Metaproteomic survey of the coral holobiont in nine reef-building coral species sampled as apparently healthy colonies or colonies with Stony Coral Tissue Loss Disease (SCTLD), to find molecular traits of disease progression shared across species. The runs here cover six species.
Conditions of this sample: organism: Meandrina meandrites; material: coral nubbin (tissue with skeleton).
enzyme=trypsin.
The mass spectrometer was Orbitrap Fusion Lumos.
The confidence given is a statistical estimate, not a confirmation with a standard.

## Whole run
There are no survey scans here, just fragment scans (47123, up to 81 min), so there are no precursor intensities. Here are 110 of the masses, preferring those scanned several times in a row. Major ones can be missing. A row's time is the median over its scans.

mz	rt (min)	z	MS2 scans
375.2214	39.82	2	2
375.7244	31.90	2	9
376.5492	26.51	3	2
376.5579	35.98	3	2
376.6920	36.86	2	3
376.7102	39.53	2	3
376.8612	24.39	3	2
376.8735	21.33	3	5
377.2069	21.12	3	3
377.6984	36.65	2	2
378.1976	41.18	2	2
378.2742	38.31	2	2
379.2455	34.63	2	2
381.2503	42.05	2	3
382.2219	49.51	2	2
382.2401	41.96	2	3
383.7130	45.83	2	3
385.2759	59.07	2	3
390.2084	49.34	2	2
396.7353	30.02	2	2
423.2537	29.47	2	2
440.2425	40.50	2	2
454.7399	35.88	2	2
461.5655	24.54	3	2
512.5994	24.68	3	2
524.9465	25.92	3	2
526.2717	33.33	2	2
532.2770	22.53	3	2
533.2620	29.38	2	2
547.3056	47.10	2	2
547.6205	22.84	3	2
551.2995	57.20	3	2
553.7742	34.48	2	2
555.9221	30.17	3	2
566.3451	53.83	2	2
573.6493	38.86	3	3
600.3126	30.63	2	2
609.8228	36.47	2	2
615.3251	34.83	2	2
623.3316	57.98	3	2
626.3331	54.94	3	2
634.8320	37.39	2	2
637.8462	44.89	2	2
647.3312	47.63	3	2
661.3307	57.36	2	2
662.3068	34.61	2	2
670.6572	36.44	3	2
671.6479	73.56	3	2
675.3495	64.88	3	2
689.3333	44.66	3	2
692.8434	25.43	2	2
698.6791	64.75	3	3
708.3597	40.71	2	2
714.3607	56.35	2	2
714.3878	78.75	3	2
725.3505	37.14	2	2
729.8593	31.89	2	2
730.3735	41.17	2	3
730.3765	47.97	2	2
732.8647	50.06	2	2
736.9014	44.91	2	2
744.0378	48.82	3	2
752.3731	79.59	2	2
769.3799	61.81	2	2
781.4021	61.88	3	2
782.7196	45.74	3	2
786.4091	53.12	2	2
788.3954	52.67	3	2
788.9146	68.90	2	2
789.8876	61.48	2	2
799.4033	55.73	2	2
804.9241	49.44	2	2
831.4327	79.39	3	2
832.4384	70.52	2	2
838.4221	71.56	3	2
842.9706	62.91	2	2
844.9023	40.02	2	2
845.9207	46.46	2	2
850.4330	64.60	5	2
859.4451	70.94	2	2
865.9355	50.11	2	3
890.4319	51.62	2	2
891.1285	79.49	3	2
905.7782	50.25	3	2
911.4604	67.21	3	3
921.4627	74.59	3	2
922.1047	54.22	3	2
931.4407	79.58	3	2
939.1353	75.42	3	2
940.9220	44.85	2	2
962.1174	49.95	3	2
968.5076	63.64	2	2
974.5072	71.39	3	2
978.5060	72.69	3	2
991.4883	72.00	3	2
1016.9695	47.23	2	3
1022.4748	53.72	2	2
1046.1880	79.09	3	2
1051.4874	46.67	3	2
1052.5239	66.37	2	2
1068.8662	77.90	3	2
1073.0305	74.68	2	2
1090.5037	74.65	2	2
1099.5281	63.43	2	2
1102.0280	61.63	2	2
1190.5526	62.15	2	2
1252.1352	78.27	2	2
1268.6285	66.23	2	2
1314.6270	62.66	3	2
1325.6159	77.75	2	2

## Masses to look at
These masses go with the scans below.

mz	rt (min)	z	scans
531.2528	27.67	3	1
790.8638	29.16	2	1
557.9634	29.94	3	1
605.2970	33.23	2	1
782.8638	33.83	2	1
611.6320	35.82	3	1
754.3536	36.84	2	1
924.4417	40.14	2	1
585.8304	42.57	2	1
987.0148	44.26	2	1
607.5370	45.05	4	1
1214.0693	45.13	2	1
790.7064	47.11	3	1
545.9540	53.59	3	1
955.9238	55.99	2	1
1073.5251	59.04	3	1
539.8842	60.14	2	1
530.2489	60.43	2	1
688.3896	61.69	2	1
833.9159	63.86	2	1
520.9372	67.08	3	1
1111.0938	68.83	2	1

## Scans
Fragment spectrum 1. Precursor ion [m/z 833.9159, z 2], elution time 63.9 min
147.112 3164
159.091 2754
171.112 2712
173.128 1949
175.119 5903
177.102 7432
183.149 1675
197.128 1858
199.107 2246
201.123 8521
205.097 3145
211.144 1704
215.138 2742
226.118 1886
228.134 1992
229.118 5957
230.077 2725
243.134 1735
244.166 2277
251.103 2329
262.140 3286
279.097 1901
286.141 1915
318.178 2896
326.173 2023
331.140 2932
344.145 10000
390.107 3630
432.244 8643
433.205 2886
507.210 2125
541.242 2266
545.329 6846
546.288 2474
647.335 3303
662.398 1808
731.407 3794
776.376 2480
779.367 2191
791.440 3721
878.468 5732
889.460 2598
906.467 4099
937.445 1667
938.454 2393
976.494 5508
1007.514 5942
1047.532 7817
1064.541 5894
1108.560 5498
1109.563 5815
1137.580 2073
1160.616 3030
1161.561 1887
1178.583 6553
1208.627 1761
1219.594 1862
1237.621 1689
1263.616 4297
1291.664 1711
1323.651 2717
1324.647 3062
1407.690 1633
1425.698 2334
Sequence: GFGNLNGEFWLGLDK
Confidence: 99%
Fragment annotation:
- 147.112: y(1)
- 159.091: Imm-W
- 177.102: a(2)
- 205.097: b(2)
- 262.140: y(2)
- 286.141: internal-GLD
- 432.244: y(4)
- 545.329: y(5)
- 731.407: y(6)
- 878.468: y(7)
- 1007.514: y(8)
- 1064.541: y(9)
- 1161.561: y(10)-NH3
- 1178.583: y(10)
- 1291.664: y(11)

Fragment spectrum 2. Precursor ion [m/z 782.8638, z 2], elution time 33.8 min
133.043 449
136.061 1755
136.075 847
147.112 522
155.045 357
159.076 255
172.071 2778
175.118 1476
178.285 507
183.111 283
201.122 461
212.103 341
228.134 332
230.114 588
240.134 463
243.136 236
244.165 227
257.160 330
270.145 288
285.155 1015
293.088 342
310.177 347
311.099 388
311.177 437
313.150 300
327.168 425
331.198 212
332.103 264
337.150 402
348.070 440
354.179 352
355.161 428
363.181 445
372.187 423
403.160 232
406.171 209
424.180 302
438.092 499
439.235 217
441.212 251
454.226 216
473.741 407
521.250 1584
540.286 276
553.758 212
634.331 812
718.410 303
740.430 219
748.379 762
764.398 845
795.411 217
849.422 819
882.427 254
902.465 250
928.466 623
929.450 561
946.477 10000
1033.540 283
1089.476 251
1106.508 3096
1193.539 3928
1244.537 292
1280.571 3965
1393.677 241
Sequence: GNLSSC(+57.02)PTNLGTGMR
Confidence: 99%
Fragment annotation:
- 133.043: Imm-C(cam)
- 155.045: b(2)-NH3
- 159.076: internal-GT
- 172.071: b(2)
- 175.118: y(1)
- 183.111: internal-LS-H2O
- 201.122: internal-LS
- 228.134: internal-NL
- 257.160: a(3)
- 285.155: b(3)
- 313.150: internal-PTN
- 354.179: b(4)-H2O
- 355.161: b(4)-NH3
- 363.181: y(3)
- 372.187: b(4)
- 441.212: b(5)-H2O
- 473.741: y(9) 2+
- 521.250: y(5)
- 553.758: y(10) 2+
- 634.331: y(6)
- 748.379: y(7)
- 849.422: y(8)
- 928.466: y(9)-H2O
- 929.450: y(9)-NH3
- 946.477: y(9)
- 1089.476: y(10)-NH3
- 1106.508: y(10)
- 1193.539: y(11)
- 1280.571: y(12)

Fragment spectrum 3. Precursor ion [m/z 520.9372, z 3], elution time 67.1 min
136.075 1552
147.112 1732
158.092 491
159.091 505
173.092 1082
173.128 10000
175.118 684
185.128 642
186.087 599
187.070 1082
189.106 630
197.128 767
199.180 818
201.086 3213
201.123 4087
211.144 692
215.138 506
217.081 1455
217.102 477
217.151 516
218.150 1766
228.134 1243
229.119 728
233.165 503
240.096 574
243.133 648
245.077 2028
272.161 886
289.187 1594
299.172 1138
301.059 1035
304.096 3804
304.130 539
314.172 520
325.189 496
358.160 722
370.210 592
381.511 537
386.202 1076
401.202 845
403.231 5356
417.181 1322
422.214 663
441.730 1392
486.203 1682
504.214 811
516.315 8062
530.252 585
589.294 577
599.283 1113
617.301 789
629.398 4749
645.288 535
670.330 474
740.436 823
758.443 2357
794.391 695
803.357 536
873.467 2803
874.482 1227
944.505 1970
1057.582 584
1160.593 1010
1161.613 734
Sequence: SIAECLADELINAAK
Confidence: 99%
Fragment annotation:
- 147.112: y(1)
- 158.092: internal-NA-CO
- 173.092: internal-AE-CO
- 173.128: a(2)
- 185.128: internal-IA
- 186.087: internal-NA
- 187.070: internal-AD
- 189.106: internal-CL-CO
- 201.086: internal-AE
- 201.123: b(2)
- 215.138: internal-EL-CO
- 217.081: internal-DE-CO
- 217.102: internal-CL
- 218.150: y(2)
- 228.134: internal-IN
- 243.133: internal-EL
- 245.077: internal-DE
- 272.161: b(3)
- 289.187: y(3)
- 299.172: internal-INA
- 304.096: internal-AEC
- 314.172: internal-IAE
- 358.160: internal-DEL
- 370.210: internal-INAA
- 386.202: y(4)-NH3
- 401.202: b(4)
- 403.231: y(4)
- 417.181: internal-IAEC
- 486.203: b(5)-H2O
- 504.214: b(5)
- 516.315: y(5)
- 599.283: b(6)-H2O
- 617.301: b(6)
- 629.398: y(6)
- 670.330: b(7)-H2O
- 740.436: y(7)-H2O
- 758.443: y(7)
- 803.357: b(8)
- 873.467: y(8)
- 944.505: y(9)
- 1057.582: y(10)
- 1160.593: y(11)

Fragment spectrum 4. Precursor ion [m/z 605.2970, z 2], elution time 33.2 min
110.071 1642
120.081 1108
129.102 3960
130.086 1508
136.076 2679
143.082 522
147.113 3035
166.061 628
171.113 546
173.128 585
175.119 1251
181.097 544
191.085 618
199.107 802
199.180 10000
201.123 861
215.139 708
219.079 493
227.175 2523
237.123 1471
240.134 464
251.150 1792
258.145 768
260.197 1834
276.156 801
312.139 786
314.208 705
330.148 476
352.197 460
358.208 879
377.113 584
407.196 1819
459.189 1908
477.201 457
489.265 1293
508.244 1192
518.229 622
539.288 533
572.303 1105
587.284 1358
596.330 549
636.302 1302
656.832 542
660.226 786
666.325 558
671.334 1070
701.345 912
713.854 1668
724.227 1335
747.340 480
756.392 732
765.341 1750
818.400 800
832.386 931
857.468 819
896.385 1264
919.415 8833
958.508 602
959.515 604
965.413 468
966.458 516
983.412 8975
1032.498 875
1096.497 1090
Sequence: IISMEM(+15.99)GGDIK
Confidence: 99%
Fragment annotation:
- 129.102: y(1)-H2O
- 130.086: y(1)-NH3
- 147.113: y(1)
- 199.180: a(2)
- 227.175: b(2)
- 260.197: y(2)
- 314.208: b(3)
- 377.113: internal-M(+15.99)GGD
- 489.265: y(5)
- 572.303: y(6)-CH4SO
- 636.302: y(6)
- 701.345: y(7)-CH4SO
- 747.340: y(7)-H2O
- 765.341: y(7)
- 832.386: y(8)-CH4SO
- 896.385: y(8)
- 919.415: y(9)-CH4SO
- 965.413: y(9)-H2O
- 983.412: y(9)
- 1032.498: y(10)-CH4SO
- 1096.497: y(10)

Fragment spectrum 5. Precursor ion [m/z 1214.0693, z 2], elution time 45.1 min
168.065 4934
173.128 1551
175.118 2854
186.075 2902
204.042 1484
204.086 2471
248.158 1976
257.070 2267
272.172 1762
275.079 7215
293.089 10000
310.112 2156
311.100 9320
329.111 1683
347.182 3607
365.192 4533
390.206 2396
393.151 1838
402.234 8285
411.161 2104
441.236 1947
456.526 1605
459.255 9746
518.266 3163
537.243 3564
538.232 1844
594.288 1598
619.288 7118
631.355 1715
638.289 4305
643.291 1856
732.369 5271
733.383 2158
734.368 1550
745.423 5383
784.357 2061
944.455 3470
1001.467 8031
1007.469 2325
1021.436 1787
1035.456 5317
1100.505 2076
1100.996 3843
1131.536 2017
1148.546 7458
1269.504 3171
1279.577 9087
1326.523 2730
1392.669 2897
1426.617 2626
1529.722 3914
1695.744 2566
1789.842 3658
Sequence: NIHGDTPYHIMFGPDIC(+57.02)GPGTK
Confidence: 99%
Fragment annotation:
- 248.158: y(2)
- 310.112: internal-HGD
- 347.182: b(3)-H2O
- 365.192: b(3)
- 402.234: y(4)
- 411.161: internal-HGDT
- 459.255: y(5)
- 537.243: b(5)
- 619.288: y(6)
- 638.289: b(6)
- 732.369: y(7)
- 944.455: y(9)
- 1001.467: y(10)
- 1007.469: a(9)
- 1035.456: b(9)
- 1100.505: y(20) 2+
- 1131.536: b(10)-NH3
- 1148.546: b(10)
- 1279.577: b(11)
- 1392.669: y(13)
- 1529.722: y(14)
- 1695.744: b(15)
- 1789.842: y(16)

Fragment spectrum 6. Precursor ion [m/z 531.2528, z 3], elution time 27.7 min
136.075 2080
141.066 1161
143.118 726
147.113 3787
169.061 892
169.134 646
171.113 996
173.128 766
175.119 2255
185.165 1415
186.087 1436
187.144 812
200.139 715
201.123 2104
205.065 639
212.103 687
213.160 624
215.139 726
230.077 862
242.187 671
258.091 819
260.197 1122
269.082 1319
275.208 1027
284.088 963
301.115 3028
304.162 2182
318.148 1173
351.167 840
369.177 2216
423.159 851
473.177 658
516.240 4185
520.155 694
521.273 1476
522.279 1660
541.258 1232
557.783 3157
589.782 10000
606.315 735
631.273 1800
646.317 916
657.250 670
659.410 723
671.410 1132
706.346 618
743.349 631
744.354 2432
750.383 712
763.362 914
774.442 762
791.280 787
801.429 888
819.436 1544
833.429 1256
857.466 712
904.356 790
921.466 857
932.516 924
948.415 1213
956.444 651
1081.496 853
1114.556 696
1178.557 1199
Sequence: ANDIPC(+57.02)M(+15.99)DAEALKK
Confidence: 99%
Fragment annotation:
- 147.113: y(1)
- 169.061: b(2)-NH3
- 186.087: b(2)
- 275.208: y(2)
- 284.088: b(3)-NH3
- 301.115: b(3)
- 520.155: internal-PC(+57.02)M(+15.99)D
- 541.258: y(9) 2+
- 557.783: y(10)-CH4SO 2+
- 589.782: y(10) 2+
- 646.317: y(11) 2+
- 659.410: y(6)
- 774.442: y(7)
- 921.466: y(8)
- 1081.496: y(9)
- 1114.556: y(10)-CH4SO
- 1178.557: y(10)

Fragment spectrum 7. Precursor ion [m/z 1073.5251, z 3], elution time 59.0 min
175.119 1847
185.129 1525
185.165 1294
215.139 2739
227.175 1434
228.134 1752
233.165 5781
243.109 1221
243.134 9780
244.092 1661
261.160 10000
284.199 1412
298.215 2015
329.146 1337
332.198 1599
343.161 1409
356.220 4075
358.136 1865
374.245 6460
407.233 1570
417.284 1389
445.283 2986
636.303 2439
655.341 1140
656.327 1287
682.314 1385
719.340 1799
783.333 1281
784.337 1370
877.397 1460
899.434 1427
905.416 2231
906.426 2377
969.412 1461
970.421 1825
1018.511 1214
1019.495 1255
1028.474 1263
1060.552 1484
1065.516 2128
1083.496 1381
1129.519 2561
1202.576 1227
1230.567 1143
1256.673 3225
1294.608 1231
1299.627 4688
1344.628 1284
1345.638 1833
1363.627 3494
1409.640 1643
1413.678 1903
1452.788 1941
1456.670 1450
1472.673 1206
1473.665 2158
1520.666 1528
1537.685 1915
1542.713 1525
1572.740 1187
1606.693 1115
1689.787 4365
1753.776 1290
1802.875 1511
Sequence: LELVNQDVQEALIFENPHTEYTM(+15.99)EALR
Confidence: 90%
Fragment annotation:
- 175.119: y(1)
- 215.139: a(2)
- 243.134: b(2)
- 298.215: internal-ALI
- 329.146: internal-QEA
- 343.161: internal-QDV
- 356.220: b(3)
- 358.136: internal-NQD
- 374.245: internal-LIF
- 445.283: internal-ALIF
- 682.314: y(11) 2+
- 719.340: y(6)-NH3
- 877.397: y(14) 2+
- 899.434: y(7)
- 1028.474: y(8)
- 1065.516: y(9)-CH4SO
- 1129.519: y(9)
- 1202.576: y(10)-CH4SO
- 1299.627: y(11)-CH4SO
- 1345.638: y(11)-H2O
- 1363.627: y(11)
- 1413.678: y(12)-CH4SO
- 1542.713: y(13)-CH4SO
- 1606.693: y(13)
- 1689.787: y(14)-CH4SO
- 1753.776: y(14)
- 1802.875: y(15)-CH4SO

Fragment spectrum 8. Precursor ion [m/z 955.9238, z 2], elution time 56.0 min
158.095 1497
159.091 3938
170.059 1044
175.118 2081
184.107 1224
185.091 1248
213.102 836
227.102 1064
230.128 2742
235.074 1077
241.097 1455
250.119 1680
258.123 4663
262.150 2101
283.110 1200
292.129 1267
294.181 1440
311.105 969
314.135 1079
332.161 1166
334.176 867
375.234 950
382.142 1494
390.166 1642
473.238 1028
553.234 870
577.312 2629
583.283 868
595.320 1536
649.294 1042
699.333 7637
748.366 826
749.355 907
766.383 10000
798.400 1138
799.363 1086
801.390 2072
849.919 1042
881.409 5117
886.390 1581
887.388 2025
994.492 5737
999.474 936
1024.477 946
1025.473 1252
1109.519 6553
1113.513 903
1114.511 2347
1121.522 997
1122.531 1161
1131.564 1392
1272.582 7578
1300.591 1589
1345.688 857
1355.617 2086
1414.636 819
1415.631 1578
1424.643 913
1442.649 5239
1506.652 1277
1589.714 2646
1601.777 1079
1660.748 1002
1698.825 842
Sequence: WAFSM(+15.99)YDLDGNGYISR
Confidence: 99%
Fragment annotation:
- 159.091: Imm-W
- 175.118: y(1)
- 230.128: a(2)
- 235.074: internal-SM(+15.99)
- 258.123: b(2)
- 262.150: y(2)
- 283.110: internal-M(+15.99)Y-CO
- 311.105: internal-M(+15.99)Y
- 334.176: internal-GYI
- 375.234: y(3)
- 382.142: internal-FSM(+15.99)
- 577.312: y(5)-H2O
- 595.320: y(5)
- 748.366: y(7)-H2O
- 749.355: y(7)-NH3
- 766.383: y(7)
- 881.409: y(8)
- 994.492: y(9)
- 1109.519: y(10)
- 1272.582: y(11)
- 1355.617: y(12)-CH4SO
- 1442.649: y(13)-CH4SO
- 1506.652: y(13)
- 1589.714: y(14)-CH4SO
- 1660.748: y(15)-CH4SO

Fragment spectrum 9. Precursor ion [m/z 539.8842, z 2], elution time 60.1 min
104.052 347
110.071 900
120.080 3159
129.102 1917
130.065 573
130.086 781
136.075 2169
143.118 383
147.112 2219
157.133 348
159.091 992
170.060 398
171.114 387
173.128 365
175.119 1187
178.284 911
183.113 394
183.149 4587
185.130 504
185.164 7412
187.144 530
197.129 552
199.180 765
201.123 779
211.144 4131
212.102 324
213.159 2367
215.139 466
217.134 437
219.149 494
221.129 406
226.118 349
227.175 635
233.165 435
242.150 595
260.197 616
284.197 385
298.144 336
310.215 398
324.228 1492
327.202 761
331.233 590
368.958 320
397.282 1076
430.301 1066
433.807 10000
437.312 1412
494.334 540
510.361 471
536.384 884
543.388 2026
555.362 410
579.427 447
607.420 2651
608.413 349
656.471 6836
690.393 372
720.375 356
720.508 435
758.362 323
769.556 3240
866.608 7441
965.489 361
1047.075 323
Sequence: IVPLILVAIK
Confidence: 99%
Fragment annotation:
- 129.102: y(1)-H2O
- 130.086: y(1)-NH3
- 143.118: internal-VA-CO
- 147.112: y(1)
- 157.133: internal-AI-CO
- 171.114: internal-VA
- 183.149: internal-PL-CO
- 185.130: internal-AI
- 185.164: a(2)
- 197.129: internal-VP
- 199.180: internal-LI-CO
- 211.144: internal-PL
- 213.159: b(2)
- 227.175: internal-LI
- 260.197: y(2)
- 284.197: internal-LVA
- 310.215: b(3)
- 324.228: internal-PLI
- 331.233: y(3)
- 397.282: internal-ILVA
- 430.301: y(4)
- 433.807: y(8) 2+
- 437.312: internal-PLIL
- 536.384: b(5)
- 543.388: y(5)
- 607.420: internal-PLILVA
- 656.471: y(6)
- 769.556: y(7)
- 866.608: y(8)

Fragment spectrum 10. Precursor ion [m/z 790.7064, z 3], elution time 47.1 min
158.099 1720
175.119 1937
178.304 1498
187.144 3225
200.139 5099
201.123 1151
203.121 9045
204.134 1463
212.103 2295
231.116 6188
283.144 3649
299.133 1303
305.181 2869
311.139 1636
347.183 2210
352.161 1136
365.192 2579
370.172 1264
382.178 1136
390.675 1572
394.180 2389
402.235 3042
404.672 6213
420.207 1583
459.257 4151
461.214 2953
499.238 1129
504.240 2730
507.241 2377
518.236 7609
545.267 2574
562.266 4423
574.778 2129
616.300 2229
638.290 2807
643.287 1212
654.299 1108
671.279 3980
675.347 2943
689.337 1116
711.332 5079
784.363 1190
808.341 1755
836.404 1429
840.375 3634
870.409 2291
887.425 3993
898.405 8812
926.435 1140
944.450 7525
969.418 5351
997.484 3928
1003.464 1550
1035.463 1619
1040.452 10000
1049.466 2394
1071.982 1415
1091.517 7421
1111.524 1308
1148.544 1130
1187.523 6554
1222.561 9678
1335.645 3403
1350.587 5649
Against scan 5, the neutral mass is about 57.03 Da lighter. Recurring here: scan 5's b(3), b(6), b(9), b(10), y(4) and y(5). Shifted by that mass: scan 5's y(6) to 562.266, y(7) to 675.347, y(9) to 887.425, y(10) to 944.450, y(13) to 1335.645.
Sequence: NIHGDTPYHIMFGPDICGPGTK
Confidence: 99%
Fragment annotation:
- 200.139: a(2)
- 212.103: internal-GPG
- 305.181: y(3)
- 311.139: b(6)-NH3 2+
- 347.183: b(3)-H2O
- 365.192: b(3)
- 402.235: y(4)
- 459.257: y(5)
- 518.236: b(9) 2+
- 562.266: y(6)
- 574.778: b(10) 2+
- 638.290: b(6)
- 675.347: y(7)
- 870.409: y(9)-NH3
- 887.425: y(9)
- 898.405: b(8)
- 926.435: y(10)-H2O
- 944.450: y(10)
- 1003.464: y(19) 2+
- 1035.463: b(9)
- 1071.982: y(20) 2+
- 1091.517: y(11)
- 1148.544: b(10)
- 1222.561: y(12)
- 1335.645: y(13)

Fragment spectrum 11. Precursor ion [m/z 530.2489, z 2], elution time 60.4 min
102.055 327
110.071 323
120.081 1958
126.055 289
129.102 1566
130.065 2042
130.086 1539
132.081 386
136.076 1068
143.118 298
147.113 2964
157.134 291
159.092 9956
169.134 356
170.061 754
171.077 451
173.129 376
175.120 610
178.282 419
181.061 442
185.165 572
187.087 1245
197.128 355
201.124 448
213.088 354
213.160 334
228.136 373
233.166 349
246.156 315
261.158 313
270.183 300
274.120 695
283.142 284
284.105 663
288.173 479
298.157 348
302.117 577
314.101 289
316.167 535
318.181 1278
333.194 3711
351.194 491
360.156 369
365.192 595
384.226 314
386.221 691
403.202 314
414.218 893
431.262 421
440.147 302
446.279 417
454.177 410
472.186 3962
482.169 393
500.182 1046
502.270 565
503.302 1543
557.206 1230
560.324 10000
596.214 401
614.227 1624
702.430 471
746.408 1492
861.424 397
Sequence: (-17.03)-QSDWGGLWK
Confidence: 99%
Fragment annotation:
- 129.102: y(1)-H2O
- 130.086: y(1)-NH3
- 147.113: y(1)
- 159.092: Imm-W
- 171.077: a(2)
- 181.061: b(2)-H2O
- 228.136: internal-GGL
- 274.120: internal-DW-CO
- 302.117: internal-DW
- 314.101: b(3)
- 316.167: y(2)-NH3
- 333.194: y(2)
- 365.192: y(6)-NH3 2+
- 414.218: internal-WGGL
- 446.279: y(3)
- 472.186: a(4)
- 482.169: b(4)-H2O
- 500.182: b(4)
- 503.302: y(4)
- 557.206: b(5)
- 560.324: y(5)
- 596.214: b(6)-H2O
- 614.227: b(6)
- 746.408: y(6)
- 861.424: y(7)

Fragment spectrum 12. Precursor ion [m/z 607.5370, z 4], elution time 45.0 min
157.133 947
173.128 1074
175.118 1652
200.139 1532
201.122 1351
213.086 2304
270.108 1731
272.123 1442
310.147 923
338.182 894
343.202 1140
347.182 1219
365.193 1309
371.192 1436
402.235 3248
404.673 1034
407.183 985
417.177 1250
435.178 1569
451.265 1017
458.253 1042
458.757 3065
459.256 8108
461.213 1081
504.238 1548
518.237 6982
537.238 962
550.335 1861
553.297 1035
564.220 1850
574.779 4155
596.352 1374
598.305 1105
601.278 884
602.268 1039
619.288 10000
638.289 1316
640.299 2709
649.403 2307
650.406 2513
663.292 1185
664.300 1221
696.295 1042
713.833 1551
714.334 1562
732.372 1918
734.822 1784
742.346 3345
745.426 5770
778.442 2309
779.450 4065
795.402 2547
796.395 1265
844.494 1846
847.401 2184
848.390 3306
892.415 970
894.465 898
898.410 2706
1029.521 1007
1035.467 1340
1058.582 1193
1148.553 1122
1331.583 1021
The same neutral mass as scan 5, at another charge and at about the same time. Recurring here: that scan's b(5), b(6), b(9), b(10), y(4), y(5), y(6) and y(7).
Sequence: NIHGDTPYHIMFGPDIC(+57.02)GPGTK
Confidence: 99%
Fragment annotation:
- 200.139: a(2)
- 213.086: internal-PD
- 270.108: internal-GPD
- 310.147: y(6) 2+
- 347.182: b(3)-H2O
- 365.193: b(3)
- 402.235: y(4)
- 417.177: internal-FGPD
- 459.256: y(5)
- 518.237: b(9) 2+
- 537.238: b(5)
- 574.779: b(10) 2+
- 601.278: y(6)-H2O
- 602.268: y(6)-NH3
- 619.288: y(6)
- 638.289: b(6)
- 640.299: b(11) 2+
- 713.833: b(12) 2+
- 714.334: b(12) 2+ isotope
- 732.372: y(7)
- 742.346: b(13) 2+
- 847.401: y(8)
- 848.390: b(15) 2+
- 898.410: b(8)
- 1035.467: b(9)
- 1148.553: b(10)

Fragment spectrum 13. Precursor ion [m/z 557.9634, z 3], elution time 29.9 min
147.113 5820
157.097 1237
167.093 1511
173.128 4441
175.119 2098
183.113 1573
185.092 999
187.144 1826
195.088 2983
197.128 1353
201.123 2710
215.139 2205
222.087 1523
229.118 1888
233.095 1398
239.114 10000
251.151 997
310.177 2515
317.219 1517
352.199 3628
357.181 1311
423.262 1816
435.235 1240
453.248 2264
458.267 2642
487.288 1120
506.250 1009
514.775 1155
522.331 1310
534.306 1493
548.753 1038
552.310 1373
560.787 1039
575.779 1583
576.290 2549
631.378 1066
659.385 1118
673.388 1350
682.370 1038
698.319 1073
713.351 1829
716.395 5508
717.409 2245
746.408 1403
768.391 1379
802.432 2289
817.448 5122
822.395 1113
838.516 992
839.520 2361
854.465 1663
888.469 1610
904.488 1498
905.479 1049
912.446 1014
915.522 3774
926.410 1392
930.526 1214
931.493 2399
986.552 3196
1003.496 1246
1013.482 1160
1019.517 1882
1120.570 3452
Sequence: no reliable match

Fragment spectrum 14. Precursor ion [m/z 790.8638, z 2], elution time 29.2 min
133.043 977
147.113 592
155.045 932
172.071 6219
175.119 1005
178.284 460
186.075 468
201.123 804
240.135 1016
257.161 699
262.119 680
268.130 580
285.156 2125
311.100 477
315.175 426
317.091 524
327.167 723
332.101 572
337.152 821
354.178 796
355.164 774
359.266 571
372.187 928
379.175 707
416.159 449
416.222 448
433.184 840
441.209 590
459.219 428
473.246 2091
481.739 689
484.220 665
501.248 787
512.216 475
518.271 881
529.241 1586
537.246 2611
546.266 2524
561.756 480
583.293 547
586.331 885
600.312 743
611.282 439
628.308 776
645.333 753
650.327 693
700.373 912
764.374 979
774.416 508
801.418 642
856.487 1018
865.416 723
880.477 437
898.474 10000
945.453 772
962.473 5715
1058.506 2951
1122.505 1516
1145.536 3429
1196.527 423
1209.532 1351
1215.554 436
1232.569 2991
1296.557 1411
Compared with scan 2, the neutral mass is about 16.00 Da heavier. The peaks in common include that scan's b(2), b(3), b(4) and y(1). Shifted by that mass: scan 2's y(3) to 379.175, y(5) to 537.246, y(6) to 650.327, y(7) to 764.374, y(8) to 865.416.
Sequence: GNLSSC(+57.02)PTNLGTGM(+15.99)R
Confidence: 99%
Fragment annotation:
- 133.043: Imm-C(cam)
- 155.045: b(2)-NH3
- 172.071: b(2)
- 175.119: y(1)
- 201.123: internal-LS
- 257.161: a(3)
- 268.130: b(3)-NH3
- 285.156: b(3)
- 315.175: y(3)-CH4SO
- 354.178: b(4)-H2O
- 355.164: b(4)-NH3
- 372.187: b(4)
- 379.175: y(3)
- 416.222: y(4)-CH4SO
- 441.209: b(5)-H2O
- 459.219: b(5)
- 473.246: y(5)-CH4SO
- 481.739: y(9) 2+
- 537.246: y(5)
- 561.756: y(10) 2+
- 586.331: y(6)-CH4SO
- 650.327: y(6)
- 700.373: y(7)-CH4SO
- 764.374: y(7)
- 801.418: y(8)-CH4SO
- 865.416: y(8)
- 898.474: y(9)-CH4SO
- 945.453: y(9)-NH3
- 962.473: y(9)
- 1058.506: y(10)-CH4SO
- 1122.505: y(10)
- 1145.536: y(11)-CH4SO
- 1209.532: y(11)
- 1232.569: y(12)-CH4SO
- 1296.557: y(12)

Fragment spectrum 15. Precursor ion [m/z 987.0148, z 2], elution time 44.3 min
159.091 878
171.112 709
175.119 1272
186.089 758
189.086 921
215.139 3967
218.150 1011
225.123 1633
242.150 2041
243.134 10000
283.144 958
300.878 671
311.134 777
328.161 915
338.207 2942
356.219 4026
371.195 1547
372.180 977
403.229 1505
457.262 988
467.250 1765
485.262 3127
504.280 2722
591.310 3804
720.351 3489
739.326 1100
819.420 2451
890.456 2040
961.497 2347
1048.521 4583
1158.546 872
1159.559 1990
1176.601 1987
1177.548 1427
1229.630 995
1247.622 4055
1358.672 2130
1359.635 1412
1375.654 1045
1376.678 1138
Sequence: unknown

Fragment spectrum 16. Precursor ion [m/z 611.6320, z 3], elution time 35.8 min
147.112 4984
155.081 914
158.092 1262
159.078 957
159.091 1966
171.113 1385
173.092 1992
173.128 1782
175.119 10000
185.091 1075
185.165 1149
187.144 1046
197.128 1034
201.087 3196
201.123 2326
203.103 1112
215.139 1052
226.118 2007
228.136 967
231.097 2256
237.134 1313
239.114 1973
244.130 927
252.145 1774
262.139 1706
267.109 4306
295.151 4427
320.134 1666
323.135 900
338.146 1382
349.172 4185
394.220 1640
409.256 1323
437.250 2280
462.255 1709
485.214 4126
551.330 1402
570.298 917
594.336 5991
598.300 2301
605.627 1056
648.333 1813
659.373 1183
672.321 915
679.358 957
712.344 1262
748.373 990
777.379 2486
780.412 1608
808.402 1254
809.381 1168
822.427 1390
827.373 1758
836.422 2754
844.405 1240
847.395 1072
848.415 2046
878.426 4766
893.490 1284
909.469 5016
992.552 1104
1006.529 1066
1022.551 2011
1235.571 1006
Sequence: HEAFIDDKTQWISDK
Confidence: 99%
Fragment annotation:
- 147.112: y(1)
- 159.091: Imm-W
- 239.114: a(2)
- 244.130: y(2)-H2O
- 262.139: y(2)
- 267.109: b(2)
- 320.134: b(3)-H2O
- 338.146: b(3)
- 349.172: y(3)
- 462.255: y(4)
- 485.214: b(4)
- 598.300: b(5)
- 605.627: precursor-H2O 3+
- 648.333: y(5)
- 748.373: y(12) 2+
- 777.379: b(13)-H2O 2+
- 848.415: y(14) 2+

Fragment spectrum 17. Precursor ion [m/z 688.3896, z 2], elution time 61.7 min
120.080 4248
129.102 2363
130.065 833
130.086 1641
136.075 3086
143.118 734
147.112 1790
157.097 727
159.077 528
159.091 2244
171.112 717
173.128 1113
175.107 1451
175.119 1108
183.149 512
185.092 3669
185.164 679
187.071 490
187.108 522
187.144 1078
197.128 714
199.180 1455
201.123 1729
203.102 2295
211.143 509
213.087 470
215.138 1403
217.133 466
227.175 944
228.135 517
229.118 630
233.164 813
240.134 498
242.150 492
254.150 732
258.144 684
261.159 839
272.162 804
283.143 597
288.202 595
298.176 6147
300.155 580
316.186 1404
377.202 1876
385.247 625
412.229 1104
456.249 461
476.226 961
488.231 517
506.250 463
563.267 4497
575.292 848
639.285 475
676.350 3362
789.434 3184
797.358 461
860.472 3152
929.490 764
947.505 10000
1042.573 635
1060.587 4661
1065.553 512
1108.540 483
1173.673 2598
Sequence: TTLLSALLGETEK
Confidence: 99%
Fragment annotation:
- 129.102: y(1)-H2O
- 130.086: y(1)-NH3
- 143.118: internal-LG-CO
- 147.112: y(1)
- 159.077: internal-SA
- 171.112: internal-LG
- 173.128: internal-LS-CO
- 175.107: a(2)
- 185.092: b(2)-H2O
- 187.071: internal-GE
- 187.144: internal-TL-CO
- 197.128: internal-TL-H2O
- 199.180: internal-LL-CO
- 201.123: internal-LS
- 203.102: b(2)
- 215.138: internal-TL
- 227.175: internal-LL
- 254.150: internal-LSA-H2O
- 258.144: y(2)-H2O
- 272.162: internal-LSA
- 298.176: b(3)-H2O
- 300.155: internal-LGE
- 316.186: b(3)
- 377.202: y(3)
- 385.247: internal-LLSA
- 488.231: y(4)-H2O
- 506.250: y(4)
- 563.267: y(5)
- 676.350: y(6)
- 789.434: y(7)
- 860.472: y(8)
- 929.490: y(9)-H2O
- 947.505: y(9)
- 1042.573: y(10)-H2O
- 1060.587: y(10)
- 1173.673: y(11)

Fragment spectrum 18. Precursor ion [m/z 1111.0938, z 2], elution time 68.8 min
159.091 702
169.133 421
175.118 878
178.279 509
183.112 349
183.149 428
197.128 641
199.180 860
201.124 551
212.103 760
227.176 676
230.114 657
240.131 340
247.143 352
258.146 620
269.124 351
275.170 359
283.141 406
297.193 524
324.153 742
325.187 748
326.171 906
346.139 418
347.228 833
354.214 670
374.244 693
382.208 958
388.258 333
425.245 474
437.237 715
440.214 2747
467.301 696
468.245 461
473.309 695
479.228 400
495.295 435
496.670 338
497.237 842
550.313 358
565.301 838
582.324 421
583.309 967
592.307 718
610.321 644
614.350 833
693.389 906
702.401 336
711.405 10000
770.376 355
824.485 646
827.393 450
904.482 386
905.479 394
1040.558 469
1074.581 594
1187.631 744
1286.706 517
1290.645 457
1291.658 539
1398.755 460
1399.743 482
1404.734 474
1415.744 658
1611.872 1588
Sequence: no confident match

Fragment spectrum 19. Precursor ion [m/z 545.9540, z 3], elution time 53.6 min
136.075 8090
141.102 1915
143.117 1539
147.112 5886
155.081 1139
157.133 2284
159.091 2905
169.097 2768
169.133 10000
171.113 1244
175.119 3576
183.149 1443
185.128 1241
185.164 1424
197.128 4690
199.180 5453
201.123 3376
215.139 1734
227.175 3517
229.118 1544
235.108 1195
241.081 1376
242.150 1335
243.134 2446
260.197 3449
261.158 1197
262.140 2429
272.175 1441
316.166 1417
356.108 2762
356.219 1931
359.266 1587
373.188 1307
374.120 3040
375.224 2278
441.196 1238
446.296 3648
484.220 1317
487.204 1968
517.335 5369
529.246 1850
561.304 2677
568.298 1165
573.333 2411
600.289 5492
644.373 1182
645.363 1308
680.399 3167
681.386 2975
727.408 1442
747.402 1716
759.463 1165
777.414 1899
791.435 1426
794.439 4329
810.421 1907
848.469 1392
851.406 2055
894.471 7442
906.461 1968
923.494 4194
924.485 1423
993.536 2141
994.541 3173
Sequence: IIEEDIENYASVIK
Confidence: 99%
Fragment annotation:
- 136.075: Imm-Y
- 147.112: y(1)
- 199.180: a(2)
- 215.139: y(4)-NH3 2+
- 227.175: b(2)
- 260.197: y(2)
- 356.108: internal-EED-H2O
- 356.219: b(3)
- 359.266: y(3)
- 374.120: internal-EED
- 446.296: y(4)
- 487.204: internal-IEED
- 517.335: y(5)
- 600.289: b(5)
- 680.399: y(6)
- 777.414: y(7)-NH3
- 794.439: y(7)
- 906.461: y(8)-NH3
- 923.494: y(8)

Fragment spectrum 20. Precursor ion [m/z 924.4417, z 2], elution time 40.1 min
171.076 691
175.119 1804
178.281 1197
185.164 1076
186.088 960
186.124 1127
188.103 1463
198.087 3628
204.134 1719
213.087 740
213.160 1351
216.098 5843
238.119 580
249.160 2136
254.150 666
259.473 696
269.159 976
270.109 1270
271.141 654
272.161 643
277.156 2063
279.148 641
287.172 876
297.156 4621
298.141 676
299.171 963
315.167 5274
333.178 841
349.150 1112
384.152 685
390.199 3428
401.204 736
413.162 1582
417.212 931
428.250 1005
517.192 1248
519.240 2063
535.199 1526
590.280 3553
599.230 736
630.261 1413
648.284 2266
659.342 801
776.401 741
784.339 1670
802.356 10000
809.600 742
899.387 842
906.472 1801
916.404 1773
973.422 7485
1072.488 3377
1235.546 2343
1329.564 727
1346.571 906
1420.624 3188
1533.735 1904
Sequence: NTVLGQYIGNPDAEGDGK
Confidence: 90%
Fragment annotation:
- 186.124: y(2)-H2O
- 188.103: a(2)
- 198.087: b(2)-H2O
- 204.134: y(2)
- 216.098: b(2)
- 287.172: a(3)
- 297.156: b(3)-H2O
- 298.141: b(3)-NH3
- 299.171: internal-LGQ
- 315.167: b(3)
- 349.150: internal-GQY
- 384.152: internal-GNPD
- 428.250: b(4)
- 776.401: b(7)
- 1072.488: y(11)
- 1235.546: y(12)
- 1346.571: y(13)-NH3
- 1420.624: y(14)
- 1533.735: y(15)

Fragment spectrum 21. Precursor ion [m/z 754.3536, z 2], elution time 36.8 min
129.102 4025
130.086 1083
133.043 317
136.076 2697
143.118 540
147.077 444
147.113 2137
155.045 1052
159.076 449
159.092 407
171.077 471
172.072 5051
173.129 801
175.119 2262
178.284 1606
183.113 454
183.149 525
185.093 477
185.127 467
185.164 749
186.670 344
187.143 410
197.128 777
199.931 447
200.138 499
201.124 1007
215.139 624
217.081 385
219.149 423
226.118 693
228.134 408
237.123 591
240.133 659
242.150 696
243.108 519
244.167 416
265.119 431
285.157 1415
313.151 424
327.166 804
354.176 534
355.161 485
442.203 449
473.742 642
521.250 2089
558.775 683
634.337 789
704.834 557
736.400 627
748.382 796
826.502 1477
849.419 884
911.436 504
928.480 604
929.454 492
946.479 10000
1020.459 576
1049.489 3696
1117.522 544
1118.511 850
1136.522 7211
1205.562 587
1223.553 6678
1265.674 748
Relative to scan 2, this peptide measures about 57.02 Da lighter. Shared peaks include scan 2's b(3), y(1), y(5), y(6), y(7), y(8), y(9) and y(9) 2+. Moved by the same mass: that scan's y(10) to 1049.489, y(11) to 1136.522, y(12) to 1223.553.
Sequence: GNLSSCPTNLGTGMR
Confidence: 99%
Fragment annotation:
- 155.045: b(2)-NH3
- 159.076: internal-GT
- 172.072: b(2)
- 173.129: internal-LS-CO
- 175.119: y(1)
- 183.113: internal-LS-H2O
- 200.138: internal-NL-CO
- 201.124: internal-LS
- 228.134: internal-NL
- 285.157: b(3)
- 313.151: internal-PTN
- 354.176: b(4)-H2O
- 355.161: b(4)-NH3
- 473.742: y(9) 2+
- 521.250: y(5)
- 634.337: y(6)
- 748.382: y(7)
- 849.419: y(8)
- 929.454: y(9)-NH3
- 946.479: y(9)
- 1049.489: y(10)
- 1118.511: y(11)-H2O
- 1136.522: y(11)
- 1223.553: y(12)

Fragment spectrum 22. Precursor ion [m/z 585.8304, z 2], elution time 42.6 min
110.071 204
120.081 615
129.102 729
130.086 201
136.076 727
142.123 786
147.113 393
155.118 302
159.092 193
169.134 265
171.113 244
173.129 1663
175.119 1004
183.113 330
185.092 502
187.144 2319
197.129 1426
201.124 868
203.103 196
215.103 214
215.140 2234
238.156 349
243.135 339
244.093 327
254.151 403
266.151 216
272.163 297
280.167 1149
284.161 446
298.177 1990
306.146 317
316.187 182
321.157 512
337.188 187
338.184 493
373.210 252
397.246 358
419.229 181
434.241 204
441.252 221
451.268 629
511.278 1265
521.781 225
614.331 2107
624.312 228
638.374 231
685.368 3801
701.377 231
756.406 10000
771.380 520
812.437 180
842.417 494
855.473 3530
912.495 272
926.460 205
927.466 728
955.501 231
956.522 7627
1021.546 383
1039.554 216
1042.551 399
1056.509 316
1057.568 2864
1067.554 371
Sequence: ITTVAAYIYR
Confidence: 99%
Fragment annotation:
- 136.076: Imm-Y
- 171.113: internal-VA
- 173.129: internal-TV-CO
- 175.119: y(1)
- 183.113: internal-TV-H2O
- 185.092: internal-TT-H2O
- 187.144: a(2)
- 197.129: b(2)-H2O
- 201.124: internal-TV
- 203.103: internal-TT
- 215.140: b(2)
- 254.151: internal-TVA-H2O
- 272.163: internal-TVA
- 298.177: b(3)-H2O
- 306.146: internal-AAY
- 316.187: b(3)
- 321.157: y(2)-NH3
- 338.184: y(2)
- 373.210: internal-TTVA
- 397.246: b(4)-H2O
- 419.229: internal-AAYI
- 434.241: y(3)-NH3
- 451.268: y(3)
- 614.331: y(4)
- 685.368: y(5)
- 756.406: y(6)
- 855.473: y(7)
- 956.522: y(8)
- 1039.554: y(9)-H2O
- 1057.568: y(9)

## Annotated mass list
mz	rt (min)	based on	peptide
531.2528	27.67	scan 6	ANDIPC(+57.02)M(+15.99)DAEALKK
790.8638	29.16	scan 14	GNLSSC(+57.02)PTNLGTGM(+15.99)R
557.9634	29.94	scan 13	unlabelled
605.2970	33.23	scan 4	IISMEM(+15.99)GGDIK
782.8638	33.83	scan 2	GNLSSC(+57.02)PTNLGTGMR
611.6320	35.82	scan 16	HEAFIDDKTQWISDK
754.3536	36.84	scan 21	GNLSSCPTNLGTGMR
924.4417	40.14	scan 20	NTVLGQYIGNPDAEGDGK
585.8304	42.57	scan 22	ITTVAAYIYR
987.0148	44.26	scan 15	unlabelled
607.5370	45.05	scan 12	NIHGDTPYHIMFGPDIC(+57.02)GPGTK
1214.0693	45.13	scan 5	NIHGDTPYHIMFGPDIC(+57.02)GPGTK
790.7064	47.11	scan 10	NIHGDTPYHIMFGPDICGPGTK
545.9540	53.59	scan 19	IIEEDIENYASVIK
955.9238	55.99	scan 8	WAFSM(+15.99)YDLDGNGYISR
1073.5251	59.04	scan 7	LELVNQDVQEALIFENPHTEYTM(+15.99)EALR
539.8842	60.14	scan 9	IVPLILVAIK
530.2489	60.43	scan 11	(-17.03)-QSDWGGLWK
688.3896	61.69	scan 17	TTLLSALLGETEK
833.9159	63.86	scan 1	GFGNLNGEFWLGLDK
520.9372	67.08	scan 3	SIAECLADELINAAK
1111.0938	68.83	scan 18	unlabelled